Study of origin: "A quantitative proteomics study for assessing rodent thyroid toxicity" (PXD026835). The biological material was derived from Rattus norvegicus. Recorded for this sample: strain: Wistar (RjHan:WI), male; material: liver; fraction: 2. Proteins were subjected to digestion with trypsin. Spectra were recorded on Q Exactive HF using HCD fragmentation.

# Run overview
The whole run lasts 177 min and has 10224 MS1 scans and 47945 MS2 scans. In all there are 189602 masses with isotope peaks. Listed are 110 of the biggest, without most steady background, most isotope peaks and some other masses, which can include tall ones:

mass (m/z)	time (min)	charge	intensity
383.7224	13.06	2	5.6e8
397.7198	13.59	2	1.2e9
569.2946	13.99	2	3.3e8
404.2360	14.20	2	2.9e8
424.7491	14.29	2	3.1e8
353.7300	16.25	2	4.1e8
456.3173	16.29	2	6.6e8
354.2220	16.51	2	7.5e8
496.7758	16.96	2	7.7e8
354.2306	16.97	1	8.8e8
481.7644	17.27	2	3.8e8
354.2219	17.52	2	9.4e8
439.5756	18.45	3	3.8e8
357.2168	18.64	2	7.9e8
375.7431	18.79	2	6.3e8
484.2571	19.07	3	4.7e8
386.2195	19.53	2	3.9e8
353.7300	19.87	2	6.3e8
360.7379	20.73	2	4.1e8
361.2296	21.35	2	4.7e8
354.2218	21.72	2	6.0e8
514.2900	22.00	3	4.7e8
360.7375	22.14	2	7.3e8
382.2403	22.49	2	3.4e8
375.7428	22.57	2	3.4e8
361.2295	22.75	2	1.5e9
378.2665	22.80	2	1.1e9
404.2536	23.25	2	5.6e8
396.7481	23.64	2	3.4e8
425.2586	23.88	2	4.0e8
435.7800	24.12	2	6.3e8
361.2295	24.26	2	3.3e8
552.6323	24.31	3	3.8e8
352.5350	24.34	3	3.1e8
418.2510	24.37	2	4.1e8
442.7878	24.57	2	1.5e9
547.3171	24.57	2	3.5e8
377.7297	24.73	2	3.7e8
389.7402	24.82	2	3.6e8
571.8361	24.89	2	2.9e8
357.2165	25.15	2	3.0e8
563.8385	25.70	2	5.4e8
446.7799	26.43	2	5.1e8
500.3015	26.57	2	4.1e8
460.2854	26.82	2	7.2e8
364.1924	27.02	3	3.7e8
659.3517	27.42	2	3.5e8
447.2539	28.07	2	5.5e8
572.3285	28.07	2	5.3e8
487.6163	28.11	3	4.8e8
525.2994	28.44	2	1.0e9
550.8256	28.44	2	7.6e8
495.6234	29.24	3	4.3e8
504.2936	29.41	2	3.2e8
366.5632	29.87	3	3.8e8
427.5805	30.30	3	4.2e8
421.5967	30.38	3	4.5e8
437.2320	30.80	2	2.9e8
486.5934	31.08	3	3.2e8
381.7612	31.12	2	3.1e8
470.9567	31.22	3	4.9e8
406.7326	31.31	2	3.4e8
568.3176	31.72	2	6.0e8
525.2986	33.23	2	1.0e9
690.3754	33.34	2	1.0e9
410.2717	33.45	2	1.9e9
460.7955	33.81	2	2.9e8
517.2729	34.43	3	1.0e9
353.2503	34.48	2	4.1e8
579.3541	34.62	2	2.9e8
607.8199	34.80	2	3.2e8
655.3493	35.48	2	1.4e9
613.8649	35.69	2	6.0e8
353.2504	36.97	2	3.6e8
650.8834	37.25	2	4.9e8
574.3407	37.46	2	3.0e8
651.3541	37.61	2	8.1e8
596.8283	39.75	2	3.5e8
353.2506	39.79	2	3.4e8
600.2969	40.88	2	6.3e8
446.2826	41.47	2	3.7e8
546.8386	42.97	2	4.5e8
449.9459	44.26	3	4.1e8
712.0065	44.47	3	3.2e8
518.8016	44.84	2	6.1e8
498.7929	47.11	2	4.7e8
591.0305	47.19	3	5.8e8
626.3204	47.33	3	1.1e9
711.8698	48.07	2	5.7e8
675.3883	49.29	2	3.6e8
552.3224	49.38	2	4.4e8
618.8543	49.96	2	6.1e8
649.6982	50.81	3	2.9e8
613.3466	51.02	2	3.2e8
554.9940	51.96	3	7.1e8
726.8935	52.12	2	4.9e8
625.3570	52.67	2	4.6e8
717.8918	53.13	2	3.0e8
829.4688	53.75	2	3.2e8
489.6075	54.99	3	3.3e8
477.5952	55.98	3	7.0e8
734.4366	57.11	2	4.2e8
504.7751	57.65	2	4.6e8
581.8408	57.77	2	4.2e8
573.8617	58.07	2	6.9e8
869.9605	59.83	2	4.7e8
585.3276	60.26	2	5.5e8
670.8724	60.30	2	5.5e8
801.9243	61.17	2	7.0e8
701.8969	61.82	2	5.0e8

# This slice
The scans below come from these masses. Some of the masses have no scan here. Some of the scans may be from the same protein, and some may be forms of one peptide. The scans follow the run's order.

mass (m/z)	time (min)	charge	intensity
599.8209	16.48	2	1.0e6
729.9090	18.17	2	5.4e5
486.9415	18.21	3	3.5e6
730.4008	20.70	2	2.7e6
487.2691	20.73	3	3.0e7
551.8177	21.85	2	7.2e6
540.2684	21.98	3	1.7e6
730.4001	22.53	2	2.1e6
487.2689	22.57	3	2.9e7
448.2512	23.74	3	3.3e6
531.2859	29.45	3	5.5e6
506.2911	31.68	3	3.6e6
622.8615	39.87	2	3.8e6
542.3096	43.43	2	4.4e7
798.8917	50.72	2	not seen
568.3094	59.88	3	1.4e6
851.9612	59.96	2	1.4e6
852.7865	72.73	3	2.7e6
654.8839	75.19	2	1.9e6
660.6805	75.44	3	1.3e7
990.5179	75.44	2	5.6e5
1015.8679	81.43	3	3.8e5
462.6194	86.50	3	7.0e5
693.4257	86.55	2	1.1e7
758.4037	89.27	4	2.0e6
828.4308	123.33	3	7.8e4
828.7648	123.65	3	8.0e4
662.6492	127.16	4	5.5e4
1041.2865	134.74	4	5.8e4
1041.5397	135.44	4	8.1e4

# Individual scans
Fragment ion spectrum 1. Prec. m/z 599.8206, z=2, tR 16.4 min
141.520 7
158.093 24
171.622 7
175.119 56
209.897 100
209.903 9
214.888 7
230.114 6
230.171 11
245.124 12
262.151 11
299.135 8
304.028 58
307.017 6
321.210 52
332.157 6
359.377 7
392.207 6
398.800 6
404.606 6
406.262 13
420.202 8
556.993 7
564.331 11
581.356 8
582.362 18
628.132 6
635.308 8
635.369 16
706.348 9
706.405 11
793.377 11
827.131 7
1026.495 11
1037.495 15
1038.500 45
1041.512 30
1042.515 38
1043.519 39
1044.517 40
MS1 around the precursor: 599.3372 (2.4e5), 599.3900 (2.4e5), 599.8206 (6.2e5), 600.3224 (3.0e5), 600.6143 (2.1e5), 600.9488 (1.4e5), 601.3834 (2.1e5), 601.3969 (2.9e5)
Interpretation: [+304.2071]-TSAAAGSSSR
Match probability: 99%
Protein: E3 ubiquitin-protein ligase (Hectd1, D3ZLS5)
Annotation: [(175.119, "y1"), (158.093, "y1-NH3"), (635.369, "b4"), (406.262, "b1"), (245.124, "y2-NH3"), (706.405, "b5"), (262.151, "y2"), (793.377, "y9"), (564.331, "b3"), (706.348, "y8"), (635.308, "y7"), (332.157, "y3-NH3"), (230.114, "internal-SAA")]

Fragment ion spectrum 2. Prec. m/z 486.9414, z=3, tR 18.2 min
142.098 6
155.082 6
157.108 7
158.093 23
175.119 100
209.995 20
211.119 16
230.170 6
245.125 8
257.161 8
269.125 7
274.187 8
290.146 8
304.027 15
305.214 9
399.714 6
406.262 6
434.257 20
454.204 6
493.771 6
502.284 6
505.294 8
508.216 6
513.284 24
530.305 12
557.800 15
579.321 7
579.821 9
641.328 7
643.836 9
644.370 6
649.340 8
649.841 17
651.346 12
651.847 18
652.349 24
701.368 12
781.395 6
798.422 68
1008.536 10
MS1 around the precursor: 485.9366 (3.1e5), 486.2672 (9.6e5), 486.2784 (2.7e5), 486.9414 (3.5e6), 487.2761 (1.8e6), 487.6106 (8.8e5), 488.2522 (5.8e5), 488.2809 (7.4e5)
Interpretation: [+304.2071]-EARPGNGQAVR
Match probability: 99%
Protein: Putative protein-lysine deacylase ABHD14B (Abhd14b, Q6DGG1)
Annotation: [(175.119, "y1"), (798.422, "y8"), (513.284, "y10++"), (158.093, "y1-NH3"), (434.257, "b1"), (557.800, "b8++"), (530.305, "y5"), (701.368, "y7"), (1008.536, "y10-NH3"), (305.214, "cleaved tag"), (274.187, "y2"), (257.161, "y2-NH3"), (505.294, "b2"), (157.108, "y1-H2O"), (269.125, "internal-PGN"), (644.370, "b3-NH3"), (493.771, "b7++"), (155.082, "internal-PG"), (781.395, "y8-NH3"), (406.262, "a1"), (454.204, "internal-PGNGQ"), (399.714, "y8++")]

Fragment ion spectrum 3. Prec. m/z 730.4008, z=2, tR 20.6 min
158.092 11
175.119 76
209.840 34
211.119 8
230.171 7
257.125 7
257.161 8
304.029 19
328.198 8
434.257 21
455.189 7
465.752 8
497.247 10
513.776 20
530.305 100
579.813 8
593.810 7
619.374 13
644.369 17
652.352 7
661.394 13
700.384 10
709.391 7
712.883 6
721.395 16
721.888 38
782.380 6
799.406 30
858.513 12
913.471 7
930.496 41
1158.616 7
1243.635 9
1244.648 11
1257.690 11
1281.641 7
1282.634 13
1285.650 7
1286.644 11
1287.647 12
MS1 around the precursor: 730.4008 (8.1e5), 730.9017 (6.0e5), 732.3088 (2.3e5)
Against scan 2, the neutral mass is about 0.98 Da heavier. The peaks in common include that scan's b1, y1 and y5. Shifted by that mass, divided by the ion's charge: scan 2's y8 to 799.406, y10++ to 513.776.
Interpretation: [+304.2071]-EARPGN[+0.9840]GQAVR
Match probability: 99%
Protein: Putative protein-lysine deacylase ABHD14B (Abhd14b, Q6DGG1)
Annotation: [(530.305, "y5"), (175.119, "y1"), (930.496, "b6"), (721.888, "parent-NH3++"), (799.406, "y8"), (434.257, "b1"), (513.776, "y10++"), (644.369, "b3-NH3"), (721.395, "parent-H2O++"), (661.394, "b3"), (158.092, "y1-NH3"), (328.198, "y3-NH3"), (465.752, "b6++"), (257.161, "y2-NH3"), (455.189, "internal-PGN[+0.9840]GQ"), (593.810, "b9++"), (257.125, "internal-GQA"), (913.471, "b6-NH3"), (782.380, "y8-NH3")]

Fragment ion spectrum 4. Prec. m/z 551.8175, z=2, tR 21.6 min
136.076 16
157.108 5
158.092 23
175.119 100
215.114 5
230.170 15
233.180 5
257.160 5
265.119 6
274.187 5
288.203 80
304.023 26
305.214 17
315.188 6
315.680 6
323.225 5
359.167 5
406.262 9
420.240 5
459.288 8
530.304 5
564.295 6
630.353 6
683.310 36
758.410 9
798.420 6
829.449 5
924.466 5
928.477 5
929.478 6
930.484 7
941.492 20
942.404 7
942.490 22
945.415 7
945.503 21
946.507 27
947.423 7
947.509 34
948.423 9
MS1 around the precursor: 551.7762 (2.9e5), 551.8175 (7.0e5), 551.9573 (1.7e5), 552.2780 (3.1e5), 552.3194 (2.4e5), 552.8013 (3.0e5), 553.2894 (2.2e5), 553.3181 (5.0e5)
Against scan 2, the neutral mass is about 356.18 Da lighter. Recurring here: that scan's y1, y2 and y5.
Interpretation: [+304.2071]-PGNGQAVR
Match probability: 99%
Protein: Putative protein-lysine deacylase ABHD14B (Abhd14b, Q6DGG1)
Annotation: [(175.119, "y1"), (158.092, "y1-NH3"), (305.214, "cleaved tag"), (758.410, "b5"), (459.288, "b2"), (630.353, "b4"), (157.108, "y1-H2O"), (274.187, "y2"), (829.449, "b6"), (530.304, "y5"), (257.160, "y2-NH3")]

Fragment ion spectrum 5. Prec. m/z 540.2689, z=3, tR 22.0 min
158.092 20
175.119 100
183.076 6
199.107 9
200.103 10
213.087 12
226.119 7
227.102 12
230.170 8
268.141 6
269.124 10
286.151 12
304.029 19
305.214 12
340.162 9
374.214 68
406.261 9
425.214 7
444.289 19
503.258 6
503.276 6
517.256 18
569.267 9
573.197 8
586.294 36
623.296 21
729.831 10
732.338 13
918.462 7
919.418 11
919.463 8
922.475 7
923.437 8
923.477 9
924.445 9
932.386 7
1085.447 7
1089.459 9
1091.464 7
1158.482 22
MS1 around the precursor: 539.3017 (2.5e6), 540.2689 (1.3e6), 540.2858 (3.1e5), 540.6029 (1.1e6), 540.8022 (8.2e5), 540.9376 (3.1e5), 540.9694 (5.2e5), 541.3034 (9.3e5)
Interpretation: [+304.2071]-RPEC[+57.0215]GEPDAQR
Match probability: 99%
Protein: Nuclear pore complex protein Nup85 (Nup85, Q4QQS8)
Annotation: [(175.119, "y1"), (374.214, "y3"), (586.294, "y5"), (1158.482, "y10"), (623.296, "b8++"), (158.092, "y1-NH3"), (517.256, "b6++"), (305.214, "cleaved tag"), (286.151, "y2-NH3"), (227.102, "internal-PE"), (213.087, "internal-PD"), (200.103, "internal-AQ"), (569.267, "y5-NH3"), (199.107, "internal-PE-CO"), (573.197, "internal-PEC[+57.0215]GE"), (932.386, "y8")]

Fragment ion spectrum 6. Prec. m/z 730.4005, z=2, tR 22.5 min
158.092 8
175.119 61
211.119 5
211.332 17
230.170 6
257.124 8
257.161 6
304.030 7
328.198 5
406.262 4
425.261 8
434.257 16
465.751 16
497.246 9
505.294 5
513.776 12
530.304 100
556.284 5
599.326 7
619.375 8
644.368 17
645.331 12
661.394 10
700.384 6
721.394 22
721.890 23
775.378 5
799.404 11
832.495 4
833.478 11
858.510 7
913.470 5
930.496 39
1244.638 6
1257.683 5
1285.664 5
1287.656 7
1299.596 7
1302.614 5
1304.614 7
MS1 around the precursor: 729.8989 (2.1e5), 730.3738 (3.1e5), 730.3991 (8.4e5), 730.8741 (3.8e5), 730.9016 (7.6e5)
The same precursor as scan 3, but 2 min later. The peaks in common include scan 3's b1, b3, b6, b6++, y1, y5, y8 and y10++.
Interpretation: [+304.2071]-EARPGN[+0.9840]GQAVR
Match probability: 99%
Protein: Putative protein-lysine deacylase ABHD14B (Abhd14b, Q6DGG1)
Annotation: [(530.304, "y5"), (175.119, "y1"), (930.496, "b6"), (721.890, "parent-NH3++"), (721.394, "parent-H2O++"), (644.368, "b3-NH3"), (434.257, "b1"), (465.751, "b6++"), (513.776, "y10++"), (645.331, "y6"), (799.404, "y8"), (661.394, "b3"), (158.092, "y1-NH3"), (257.124, "internal-GQA"), (257.161, "y2-NH3"), (913.470, "b6-NH3"), (328.198, "y3-NH3"), (505.294, "b2"), (406.262, "a1")]

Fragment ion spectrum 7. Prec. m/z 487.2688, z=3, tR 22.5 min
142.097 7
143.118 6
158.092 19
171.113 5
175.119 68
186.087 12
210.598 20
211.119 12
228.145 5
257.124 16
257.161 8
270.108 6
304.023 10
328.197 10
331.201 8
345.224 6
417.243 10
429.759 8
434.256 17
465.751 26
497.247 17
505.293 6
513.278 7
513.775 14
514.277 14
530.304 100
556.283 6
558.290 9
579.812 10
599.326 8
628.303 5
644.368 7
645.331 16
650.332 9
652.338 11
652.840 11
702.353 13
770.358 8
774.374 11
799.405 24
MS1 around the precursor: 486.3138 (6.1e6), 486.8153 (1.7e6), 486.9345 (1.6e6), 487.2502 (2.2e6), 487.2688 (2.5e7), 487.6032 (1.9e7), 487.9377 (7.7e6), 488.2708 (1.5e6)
Same neutral mass as scan 6, in a different charge state and at about the same time. Shared peaks include scan 6's b1, b2, b6++, y1, y5, y6, y8 and y10++.
Interpretation: [+304.2071]-EARPGN[+0.9840]GQAVR
Match probability: 99%
Protein: Putative protein-lysine deacylase ABHD14B (Abhd14b, Q6DGG1)
Annotation: [(530.304, "y5"), (175.119, "y1"), (465.751, "b6++"), (799.405, "y8"), (158.092, "y1-NH3"), (434.256, "b1"), (257.124, "internal-GQA"), (645.331, "y6"), (514.277, "y10++ iso1"), (513.775, "y10++"), (702.353, "y7"), (186.087, "internal-GQ"), (328.197, "y3-NH3"), (558.290, "b8++"), (257.161, "y2-NH3"), (331.201, "b3++"), (644.368, "b3-NH3"), (513.278, "y5-NH3"), (270.108, "internal-PGN[+0.9840]"), (143.118, "internal-AV-CO"), (345.224, "y3"), (505.293, "b2"), (171.113, "internal-AV"), (228.145, "internal-AR"), (628.303, "y6-NH3")]

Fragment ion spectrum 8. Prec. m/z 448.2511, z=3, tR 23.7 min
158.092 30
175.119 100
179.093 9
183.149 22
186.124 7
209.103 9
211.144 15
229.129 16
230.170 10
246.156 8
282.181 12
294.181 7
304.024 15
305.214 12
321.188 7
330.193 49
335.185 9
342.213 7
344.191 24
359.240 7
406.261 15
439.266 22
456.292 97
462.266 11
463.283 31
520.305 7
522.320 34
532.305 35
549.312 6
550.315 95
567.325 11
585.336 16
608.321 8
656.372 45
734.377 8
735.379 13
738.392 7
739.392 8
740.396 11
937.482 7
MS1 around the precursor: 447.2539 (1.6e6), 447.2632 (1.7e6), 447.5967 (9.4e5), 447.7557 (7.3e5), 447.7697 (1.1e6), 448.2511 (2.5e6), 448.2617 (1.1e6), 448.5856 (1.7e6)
Interpretation: [+304.2071]-TGSHAEPLAR
Match probability: 99%
Protein: Family with sequence similarity 120 member A (Fam120a, D4AB03)
Annotation: [(175.119, "y1"), (456.292, "y4"), (550.315, "b3"), (656.372, "y6"), (532.305, "b3-H2O"), (522.320, "a3"), (463.283, "b2"), (158.092, "y1-NH3"), (344.191, "b4++"), (183.149, "internal-PL-CO"), (439.266, "y4-NH3"), (585.336, "y5"), (229.129, "y2-NH3"), (406.261, "b1"), (211.144, "internal-PL"), (282.181, "internal-PLA"), (305.214, "cleaved tag"), (740.396, "b5-H2O"), (567.325, "y5-H2O"), (209.103, "internal-HA"), (335.185, "b4-H2O++"), (246.156, "y2"), (359.240, "y3"), (342.213, "y3-NH3"), (937.482, "y9")]

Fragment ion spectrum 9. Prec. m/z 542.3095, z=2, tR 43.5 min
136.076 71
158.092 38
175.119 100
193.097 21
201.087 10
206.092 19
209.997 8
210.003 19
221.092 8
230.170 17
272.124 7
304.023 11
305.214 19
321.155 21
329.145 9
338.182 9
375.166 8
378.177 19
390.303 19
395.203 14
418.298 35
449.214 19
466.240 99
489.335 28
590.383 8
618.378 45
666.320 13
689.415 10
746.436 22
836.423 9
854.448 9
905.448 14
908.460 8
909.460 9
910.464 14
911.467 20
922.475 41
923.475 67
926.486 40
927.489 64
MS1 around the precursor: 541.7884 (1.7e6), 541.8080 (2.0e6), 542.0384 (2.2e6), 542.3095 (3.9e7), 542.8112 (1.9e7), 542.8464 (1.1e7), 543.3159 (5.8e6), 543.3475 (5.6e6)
Interpretation: [+304.2071]-LAEAGYR
Match probability: 99%
Protein: Putative protein-lysine deacylase ABHD14B (Abhd14b, Q6DGG1)
Annotation: [(175.119, "y1"), (466.240, "y4"), (136.076, "immonium Y"), (618.378, "b3"), (158.092, "y1-NH3"), (418.298, "b1"), (489.335, "b2"), (746.436, "b5"), (193.097, "internal-GY-CO"), (321.155, "y2-NH3"), (305.214, "cleaved tag"), (449.214, "y4-NH3"), (378.177, "y3-NH3"), (390.303, "a1"), (395.203, "y3"), (666.320, "y6"), (689.415, "b4"), (201.087, "internal-AE"), (329.145, "internal-AEAG"), (338.182, "y2"), (590.383, "a3"), (221.092, "internal-GY"), (272.124, "internal-AEA")]

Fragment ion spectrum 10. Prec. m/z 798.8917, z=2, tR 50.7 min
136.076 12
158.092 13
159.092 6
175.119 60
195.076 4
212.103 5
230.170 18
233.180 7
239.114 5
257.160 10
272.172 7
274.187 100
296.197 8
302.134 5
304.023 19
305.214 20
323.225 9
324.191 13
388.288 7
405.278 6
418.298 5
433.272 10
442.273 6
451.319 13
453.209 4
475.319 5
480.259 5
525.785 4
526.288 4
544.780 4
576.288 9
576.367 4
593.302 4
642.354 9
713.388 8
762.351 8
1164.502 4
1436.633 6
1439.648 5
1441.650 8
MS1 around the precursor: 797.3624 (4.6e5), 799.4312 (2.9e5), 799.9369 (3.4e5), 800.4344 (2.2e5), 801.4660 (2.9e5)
Interpretation: [+304.2071]-QC[+57.0215]IEGENTWR
Match probability: 99%
Protein: E3 ubiquitin-protein ligase (Hectd1, D3ZLS5)
Annotation: [(175.119, "y1"), (305.214, "cleaved tag"), (158.092, "y1-NH3"), (433.272, "b1"), (576.288, "y4"), (762.351, "y6"), (159.092, "immonium W"), (405.278, "a1"), (1164.502, "y9"), (593.302, "b2")]

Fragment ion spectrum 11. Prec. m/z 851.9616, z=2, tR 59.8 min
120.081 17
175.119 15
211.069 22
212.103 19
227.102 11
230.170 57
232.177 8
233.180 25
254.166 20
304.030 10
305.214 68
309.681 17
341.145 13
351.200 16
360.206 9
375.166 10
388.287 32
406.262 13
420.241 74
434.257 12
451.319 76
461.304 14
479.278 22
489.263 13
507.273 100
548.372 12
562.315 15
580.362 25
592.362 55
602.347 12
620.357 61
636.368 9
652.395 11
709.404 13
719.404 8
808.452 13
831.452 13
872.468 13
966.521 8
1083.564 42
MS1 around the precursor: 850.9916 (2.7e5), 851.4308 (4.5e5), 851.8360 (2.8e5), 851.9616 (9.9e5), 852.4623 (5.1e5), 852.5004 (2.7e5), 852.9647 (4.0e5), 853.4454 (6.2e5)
Interpretation: [+304.2071]-DSLPNYEEK[+304.2071]
Match probability: 99%
Protein: Acireductone dioxygenase (Adi1, Q562C9)
Annotation: [(507.273, "b2"), (451.319, "y1"), (420.241, "b1"), (305.214, "cleaved tag"), (620.357, "b3"), (592.362, "a3"), (1083.564, "y6"), (580.362, "y2"), (479.278, "a2"), (212.103, "internal-PN"), (709.404, "y3"), (831.452, "b5"), (872.468, "y4"), (489.263, "b2-H2O"), (602.347, "b3-H2O"), (375.166, "internal-PNY")]

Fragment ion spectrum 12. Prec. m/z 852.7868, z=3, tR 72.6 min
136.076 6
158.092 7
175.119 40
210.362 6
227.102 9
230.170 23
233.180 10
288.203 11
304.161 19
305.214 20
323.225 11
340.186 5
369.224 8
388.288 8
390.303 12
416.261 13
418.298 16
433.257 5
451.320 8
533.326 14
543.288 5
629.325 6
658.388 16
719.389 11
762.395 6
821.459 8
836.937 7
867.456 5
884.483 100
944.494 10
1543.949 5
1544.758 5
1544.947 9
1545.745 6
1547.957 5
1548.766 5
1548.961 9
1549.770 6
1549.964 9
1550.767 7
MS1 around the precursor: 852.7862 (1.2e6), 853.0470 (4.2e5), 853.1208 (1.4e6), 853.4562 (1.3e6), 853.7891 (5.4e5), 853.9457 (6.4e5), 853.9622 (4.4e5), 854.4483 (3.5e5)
Interpretation: [+304.2071]-LDADK[+304.2071]YENDPELEQIR
Match probability: 99%
Protein: Acireductone dioxygenase (Adi1, Q562C9)
Annotation: [(884.483, "y7"), (175.119, "y1"), (305.214, "cleaved tag"), (418.298, "b1"), (658.388, "y5"), (533.326, "b2"), (416.261, "y3"), (390.303, "a1"), (719.389, "b4"), (288.203, "y2"), (227.102, "internal-PE"), (158.092, "y1-NH3"), (836.937, "b9++"), (136.076, "immonium Y"), (340.186, "internal-PEL"), (867.456, "y7-NH3")]

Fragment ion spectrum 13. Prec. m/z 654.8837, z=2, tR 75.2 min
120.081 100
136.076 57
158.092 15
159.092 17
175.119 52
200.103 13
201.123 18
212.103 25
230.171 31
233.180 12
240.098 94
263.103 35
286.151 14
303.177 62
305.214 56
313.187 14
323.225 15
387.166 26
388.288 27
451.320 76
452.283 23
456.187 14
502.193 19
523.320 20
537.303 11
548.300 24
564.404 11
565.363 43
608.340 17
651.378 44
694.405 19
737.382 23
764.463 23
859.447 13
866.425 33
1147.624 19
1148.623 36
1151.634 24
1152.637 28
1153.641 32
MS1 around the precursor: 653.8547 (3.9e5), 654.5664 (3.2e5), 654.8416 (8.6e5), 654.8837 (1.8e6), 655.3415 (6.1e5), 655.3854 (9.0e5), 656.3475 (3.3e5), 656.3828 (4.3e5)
Interpretation: [+304.2071]-FAQLIEQR
Match probability: 99%
Protein: Lysophosphatidic acid phosphatase type 6 (Acp6, F6Q1U6)
Annotation: [(120.081, "immonium F"), (303.177, "y2"), (305.214, "cleaved tag"), (175.119, "y1"), (651.378, "b3"), (764.463, "b4"), (452.283, "b1"), (523.320, "b2"), (158.092, "y1-NH3"), (286.151, "y2-NH3"), (313.187, "internal-AQL")]

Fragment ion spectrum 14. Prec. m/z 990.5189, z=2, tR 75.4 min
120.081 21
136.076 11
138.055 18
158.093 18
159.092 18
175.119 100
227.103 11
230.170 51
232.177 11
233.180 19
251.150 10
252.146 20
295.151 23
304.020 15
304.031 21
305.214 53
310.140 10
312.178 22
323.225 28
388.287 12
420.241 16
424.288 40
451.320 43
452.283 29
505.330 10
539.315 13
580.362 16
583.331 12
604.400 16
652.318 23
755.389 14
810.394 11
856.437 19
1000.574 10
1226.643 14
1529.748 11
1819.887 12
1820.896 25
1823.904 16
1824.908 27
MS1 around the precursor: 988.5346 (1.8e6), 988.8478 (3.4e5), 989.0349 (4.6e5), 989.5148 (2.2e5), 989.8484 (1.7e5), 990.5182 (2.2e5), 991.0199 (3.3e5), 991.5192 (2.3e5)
Interpretation: [+304.2071]-FSSETWQNLGTLHR
Match probability: 99%
Protein: Putative protein-lysine deacylase ABHD14B (Abhd14b, Q6DGG1)
Annotation: [(175.119, "y1"), (305.214, "cleaved tag"), (424.288, "a1"), (452.283, "b1"), (295.151, "y2-NH3"), (312.178, "y2"), (120.081, "immonium F"), (856.437, "b5"), (159.092, "immonium W"), (158.093, "y1-NH3"), (755.389, "b4"), (539.315, "b2"), (583.331, "y5")]

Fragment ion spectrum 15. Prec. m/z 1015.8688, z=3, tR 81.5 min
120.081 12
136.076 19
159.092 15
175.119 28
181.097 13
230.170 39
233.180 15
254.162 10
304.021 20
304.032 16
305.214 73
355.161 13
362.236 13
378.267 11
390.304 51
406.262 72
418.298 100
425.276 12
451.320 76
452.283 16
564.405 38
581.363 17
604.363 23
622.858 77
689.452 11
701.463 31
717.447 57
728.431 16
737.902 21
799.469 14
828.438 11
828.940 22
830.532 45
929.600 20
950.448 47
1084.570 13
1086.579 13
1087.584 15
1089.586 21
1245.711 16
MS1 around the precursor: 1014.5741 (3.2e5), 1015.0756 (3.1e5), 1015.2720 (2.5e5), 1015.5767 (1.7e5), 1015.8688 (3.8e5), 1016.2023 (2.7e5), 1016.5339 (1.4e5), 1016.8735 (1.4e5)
Interpretation: [+304.2071]-TPTLIVYGDQDPM[+15.9949]GSSSFQHLK[+304.2071]
Match probability: 90%
Protein: Putative protein-lysine deacylase ABHD14B (Abhd14b, Q6DGG1)
Annotation: [(451.320, "y1"), (305.214, "cleaved tag"), (406.262, "b1"), (717.447, "b4"), (830.532, "b5"), (564.405, "y2"), (701.463, "y3"), (604.363, "b3"), (929.600, "b6"), (136.076, "immonium Y"), (120.081, "immonium F"), (425.276, "internal-PTLI"), (689.452, "a4"), (378.267, "a1")]

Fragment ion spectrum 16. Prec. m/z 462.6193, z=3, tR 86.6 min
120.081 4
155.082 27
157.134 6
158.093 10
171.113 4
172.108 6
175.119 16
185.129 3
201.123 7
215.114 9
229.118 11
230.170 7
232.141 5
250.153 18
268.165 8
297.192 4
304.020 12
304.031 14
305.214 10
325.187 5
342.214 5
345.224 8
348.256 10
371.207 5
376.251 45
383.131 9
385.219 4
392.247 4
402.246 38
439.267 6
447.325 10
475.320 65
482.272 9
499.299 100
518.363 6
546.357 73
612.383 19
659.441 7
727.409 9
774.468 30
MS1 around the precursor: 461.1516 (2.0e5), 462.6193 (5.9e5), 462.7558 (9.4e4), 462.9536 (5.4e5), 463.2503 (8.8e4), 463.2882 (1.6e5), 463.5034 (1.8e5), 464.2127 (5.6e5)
Interpretation: [+304.2071]-AVAIDLPGLGR
Match probability: 99%
Protein: Putative protein-lysine deacylase ABHD14B (Abhd14b, Q6DGG1)
Annotation: [(499.299, "y5"), (546.357, "b3"), (475.320, "b2"), (376.251, "b1"), (402.246, "y4"), (774.468, "b5"), (155.082, "internal-PG"), (612.383, "y6"), (250.153, "y5++"), (175.119, "y1"), (229.118, "internal-ID"), (348.256, "a1"), (447.325, "a2"), (158.093, "y1-NH3"), (305.214, "cleaved tag"), (215.114, "y2-NH3"), (727.409, "y7"), (482.272, "y5-NH3"), (268.165, "internal-LPG"), (345.224, "y3"), (659.441, "b4"), (201.123, "internal-ID-CO"), (157.134, "internal-AI-CO"), (518.363, "a3"), (325.187, "internal-PGLG"), (232.141, "y2"), (171.113, "internal-VA"), (385.219, "y4-NH3"), (185.129, "internal-AI")]

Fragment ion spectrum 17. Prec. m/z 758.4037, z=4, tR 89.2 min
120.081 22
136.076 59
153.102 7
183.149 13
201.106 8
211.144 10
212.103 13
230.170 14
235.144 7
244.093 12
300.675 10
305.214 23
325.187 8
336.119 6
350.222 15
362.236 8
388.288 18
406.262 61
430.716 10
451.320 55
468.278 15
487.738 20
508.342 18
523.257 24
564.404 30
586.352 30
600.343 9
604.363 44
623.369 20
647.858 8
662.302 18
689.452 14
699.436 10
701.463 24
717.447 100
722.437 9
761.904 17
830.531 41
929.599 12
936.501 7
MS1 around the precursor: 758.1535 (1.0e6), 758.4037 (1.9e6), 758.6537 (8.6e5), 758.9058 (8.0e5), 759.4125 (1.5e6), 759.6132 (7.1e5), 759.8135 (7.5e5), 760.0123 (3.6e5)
Interpretation: [+304.2071]-TPTLIVYGDQDPMGSSSFQHLK[+304.2071] isolated at M+1
Match probability: 90%
Protein: Putative protein-lysine deacylase ABHD14B (Abhd14b, Q6DGG1)
Annotation: [(717.447, "b4"), (406.262, "b1"), (136.076, "immonium Y"), (451.320, "y1"), (604.363, "b3"), (830.531, "b5"), (586.352, "b3-H2O"), (564.404, "y2"), (701.463, "y3"), (305.214, "cleaved tag"), (120.081, "immonium F"), (761.904, "y11++"), (689.452, "a4"), (244.093, "internal-DQ"), (929.599, "b6"), (699.436, "b4-H2O"), (647.858, "y9++"), (336.119, "internal-YGD")]

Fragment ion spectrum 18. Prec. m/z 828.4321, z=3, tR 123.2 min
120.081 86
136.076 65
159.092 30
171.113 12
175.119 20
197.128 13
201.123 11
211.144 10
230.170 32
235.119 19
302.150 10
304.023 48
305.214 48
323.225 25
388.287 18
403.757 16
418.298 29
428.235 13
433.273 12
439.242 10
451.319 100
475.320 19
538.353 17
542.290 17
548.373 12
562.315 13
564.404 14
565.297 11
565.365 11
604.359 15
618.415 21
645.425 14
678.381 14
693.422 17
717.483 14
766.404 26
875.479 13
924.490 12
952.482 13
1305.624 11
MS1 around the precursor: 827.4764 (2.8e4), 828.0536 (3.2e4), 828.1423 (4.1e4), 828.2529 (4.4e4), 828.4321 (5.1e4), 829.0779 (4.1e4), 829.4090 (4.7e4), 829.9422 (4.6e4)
Interpretation: [+304.2071]-QEFGWIIPTMMGNLLSEGR
Match probability: 90%
Protein: Carboxylesterase 1C (Ces1c, P10959)
Annotation: [(120.081, "immonium F"), (305.214, "cleaved tag"), (159.092, "immonium W"), (766.404, "b4"), (175.119, "y1"), (952.482, "b5"), (562.315, "b2"), (924.490, "a5"), (433.273, "b1"), (1305.624, "y12")]

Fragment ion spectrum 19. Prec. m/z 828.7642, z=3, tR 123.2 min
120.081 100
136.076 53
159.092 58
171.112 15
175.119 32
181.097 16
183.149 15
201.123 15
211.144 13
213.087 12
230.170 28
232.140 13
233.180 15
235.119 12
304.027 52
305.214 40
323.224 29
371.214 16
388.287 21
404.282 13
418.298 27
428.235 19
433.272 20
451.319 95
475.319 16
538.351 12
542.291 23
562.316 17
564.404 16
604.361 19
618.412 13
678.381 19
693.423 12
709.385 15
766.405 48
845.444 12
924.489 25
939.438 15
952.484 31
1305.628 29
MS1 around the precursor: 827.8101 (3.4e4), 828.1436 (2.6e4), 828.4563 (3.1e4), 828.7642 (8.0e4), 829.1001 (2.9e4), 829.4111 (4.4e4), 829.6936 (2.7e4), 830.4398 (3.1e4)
Interpretation: [+304.2071]-QEFGWIIPTMMGNLLSEGR isolated at M+1
Match probability: 99%
Protein: Carboxylesterase 1C (Ces1c, P10959)
Annotation: [(120.081, "immonium F"), (159.092, "immonium W"), (766.405, "b4"), (305.214, "cleaved tag"), (175.119, "y1"), (952.484, "b5"), (1305.628, "y12"), (924.489, "a5"), (433.272, "b1"), (562.316, "b2"), (181.097, "y3++"), (709.385, "b3"), (232.140, "y2"), (845.444, "y8")]

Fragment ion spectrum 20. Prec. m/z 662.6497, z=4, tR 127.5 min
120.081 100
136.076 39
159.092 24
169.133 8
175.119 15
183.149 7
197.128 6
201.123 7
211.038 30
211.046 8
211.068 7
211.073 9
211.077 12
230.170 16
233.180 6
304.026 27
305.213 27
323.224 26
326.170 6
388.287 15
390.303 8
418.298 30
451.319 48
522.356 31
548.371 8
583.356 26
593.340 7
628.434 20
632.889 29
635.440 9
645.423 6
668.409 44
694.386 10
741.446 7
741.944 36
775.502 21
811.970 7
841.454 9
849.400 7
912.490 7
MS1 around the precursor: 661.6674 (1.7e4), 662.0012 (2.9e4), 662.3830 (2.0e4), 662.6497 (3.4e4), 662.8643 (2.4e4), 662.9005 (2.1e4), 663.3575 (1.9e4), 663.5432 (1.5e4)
Interpretation: [+304.2071]-LK[+304.2071]GEEVAFWTELLAK[+304.2071] isolated at M+1
Match probability: 99%
Protein: Carboxylesterase 1C (Ces1c, P10959)
Annotation: [(120.081, "immonium F"), (451.319, "y1"), (668.409, "b7++"), (741.944, "b8++"), (522.356, "y2"), (418.298, "b1"), (632.889, "b6++"), (305.213, "cleaved tag"), (583.356, "b5++"), (159.092, "immonium W"), (635.440, "y3"), (390.303, "a1")]

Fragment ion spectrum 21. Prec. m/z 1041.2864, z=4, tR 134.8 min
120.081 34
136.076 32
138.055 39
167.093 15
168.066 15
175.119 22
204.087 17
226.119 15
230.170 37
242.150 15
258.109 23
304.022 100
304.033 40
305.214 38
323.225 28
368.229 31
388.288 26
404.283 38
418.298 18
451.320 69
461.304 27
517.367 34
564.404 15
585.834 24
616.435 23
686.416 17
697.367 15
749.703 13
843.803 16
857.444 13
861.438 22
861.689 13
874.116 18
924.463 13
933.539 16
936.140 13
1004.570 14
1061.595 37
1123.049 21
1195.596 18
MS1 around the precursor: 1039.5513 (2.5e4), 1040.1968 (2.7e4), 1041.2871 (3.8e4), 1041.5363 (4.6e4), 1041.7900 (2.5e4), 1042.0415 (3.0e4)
Interpretation: [+304.2071]-VLVMEGAGHPC[+57.0215]YLDK[+304.2071]PDEWHTGLLDFLQELA
Match probability: 85%
Protein: Putative protein-lysine deacylase ABHD14B (Abhd14b, Q6DGG1)
Annotation: [(404.283, "b1"), (305.214, "cleaved tag"), (1061.595, "b8"), (517.367, "b2"), (120.081, "immonium F"), (136.076, "immonium Y"), (258.109, "internal-EGA"), (616.435, "b3"), (874.116, "b18+++"), (933.539, "b6"), (1004.570, "b7"), (936.140, "b19+++"), (857.444, "b13-H2O++")]

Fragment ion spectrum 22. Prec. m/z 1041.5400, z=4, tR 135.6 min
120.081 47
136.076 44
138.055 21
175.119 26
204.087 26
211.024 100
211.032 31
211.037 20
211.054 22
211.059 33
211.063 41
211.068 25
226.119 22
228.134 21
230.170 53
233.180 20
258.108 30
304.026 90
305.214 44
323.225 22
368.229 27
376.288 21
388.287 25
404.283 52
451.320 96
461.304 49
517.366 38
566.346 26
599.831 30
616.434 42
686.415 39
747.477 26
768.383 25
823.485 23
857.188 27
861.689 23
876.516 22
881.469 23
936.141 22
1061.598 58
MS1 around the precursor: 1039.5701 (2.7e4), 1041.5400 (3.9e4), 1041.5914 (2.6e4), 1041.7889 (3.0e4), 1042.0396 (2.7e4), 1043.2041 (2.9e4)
Interpretation: [+304.2071]-VLVMEGAGHPC[+57.0215]YLDK[+304.2071]PDEWHTGLLDFLQELA isolated at M+1
Match probability: 65%
Close rivals: [+304.2071]-VLVMEGAGHPC[+57.0215]YLDK[+304.2071]PDEWHTGLLDFLQ[+0.9840]ELA - 25%
The extra dalton could be deamidation or an isotope peak.
Protein: Putative protein-lysine deacylase ABHD14B (Abhd14b, Q6DGG1)
Annotation for the leading candidate: [(1061.598, "b8"), (404.283, "b1"), (120.081, "immonium F"), (305.214, "cleaved tag"), (136.076, "immonium Y"), (616.434, "b3"), (517.366, "b2"), (599.831, "b9++"), (258.108, "internal-EGA"), (747.477, "b4"), (876.516, "b5"), (936.141, "b19+++"), (376.288, "a1")]

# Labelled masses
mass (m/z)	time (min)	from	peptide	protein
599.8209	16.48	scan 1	[+304.2071]-TSAAAGSSSR	Hectd1
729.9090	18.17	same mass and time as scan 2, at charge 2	[+304.2071]-EARPGNGQAVR	Abhd14b
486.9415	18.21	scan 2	[+304.2071]-EARPGNGQAVR	Abhd14b
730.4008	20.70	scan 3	[+304.2071]-EARPGN[+0.9840]GQAVR	Abhd14b
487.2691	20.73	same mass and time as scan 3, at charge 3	[+304.2071]-EARPGN[+0.9840]GQAVR	Abhd14b
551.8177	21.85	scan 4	[+304.2071]-PGNGQAVR	Abhd14b
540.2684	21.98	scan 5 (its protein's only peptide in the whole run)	[+304.2071]-RPEC[+57.0215]GEPDAQR	Nup85 (rests on one peptide)
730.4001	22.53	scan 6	[+304.2071]-EARPGN[+0.9840]GQAVR	Abhd14b
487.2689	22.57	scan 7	[+304.2071]-EARPGN[+0.9840]GQAVR	Abhd14b
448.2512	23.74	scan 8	[+304.2071]-TGSHAEPLAR	Fam120a
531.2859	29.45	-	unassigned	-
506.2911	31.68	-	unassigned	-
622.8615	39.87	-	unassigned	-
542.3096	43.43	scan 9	[+304.2071]-LAEAGYR	Abhd14b
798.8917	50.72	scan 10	[+304.2071]-QC[+57.0215]IEGENTWR	Hectd1
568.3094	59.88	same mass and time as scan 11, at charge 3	[+304.2071]-DSLPNYEEK[+304.2071]	Adi1
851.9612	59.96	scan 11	[+304.2071]-DSLPNYEEK[+304.2071]	Adi1
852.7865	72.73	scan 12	[+304.2071]-LDADK[+304.2071]YENDPELEQIR	Adi1
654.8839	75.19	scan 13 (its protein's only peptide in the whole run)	[+304.2071]-FAQLIEQR	Acp6 (rests on one peptide)
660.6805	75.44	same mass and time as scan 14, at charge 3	[+304.2071]-FSSETWQNLGTLHR	Abhd14b
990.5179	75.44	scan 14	[+304.2071]-FSSETWQNLGTLHR	Abhd14b
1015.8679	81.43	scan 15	[+304.2071]-TPTLIVYGDQDPM[+15.9949]GSSSFQHLK[+304.2071]	Abhd14b
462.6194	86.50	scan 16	[+304.2071]-AVAIDLPGLGR	Abhd14b
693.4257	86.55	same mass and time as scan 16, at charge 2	[+304.2071]-AVAIDLPGLGR	Abhd14b
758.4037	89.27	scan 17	[+304.2071]-TPTLIVYGDQDPMGSSSFQHLK[+304.2071] isolated at M+1	Abhd14b
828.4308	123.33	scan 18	[+304.2071]-QEFGWIIPTMMGNLLSEGR	Ces1c
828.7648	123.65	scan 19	[+304.2071]-QEFGWIIPTMMGNLLSEGR isolated at M+1	Ces1c
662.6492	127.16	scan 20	[+304.2071]-LK[+304.2071]GEEVAFWTELLAK[+304.2071] isolated at M+1	Ces1c
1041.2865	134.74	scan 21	[+304.2071]-VLVMEGAGHPC[+57.0215]YLDK[+304.2071]PDEWHTGLLDFLQELA	Abhd14b
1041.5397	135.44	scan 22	[+304.2071]-VLVMEGAGHPC[+57.0215]YLDK[+304.2071]PDEWHTGLLDFLQELA isolated at M+1 (uncertain)	Abhd14b

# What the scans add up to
- Scans 1 and 10: 2 peptides of E3 ubiquitin-protein ligase (Hectd1, D3ZLS5). These scans cover residues 877-886 and 1372-1381 of its 2610 residues.
- Scans 2, 3, 4, 6, 7, 9, 14, 15, 16, 17, 21 and 22: 7 peptides of Putative protein-lysine deacylase ABHD14B (Abhd14b, Q6DGG1). These scans cover residues 22-32, 43-74, 152-173 and 180-210 of its 210 residues.
- Scans 11 and 12: 2 peptides of Acireductone dioxygenase (Adi1, Q562C9). These scans cover residues 41-56 and 72-80 of its 179 residues.
- Scans 18, 19 and 20: 2 peptides of Carboxylesterase 1C (Ces1c, P10959). These scans cover residues 339-357 and 524-538 of its 549 residues.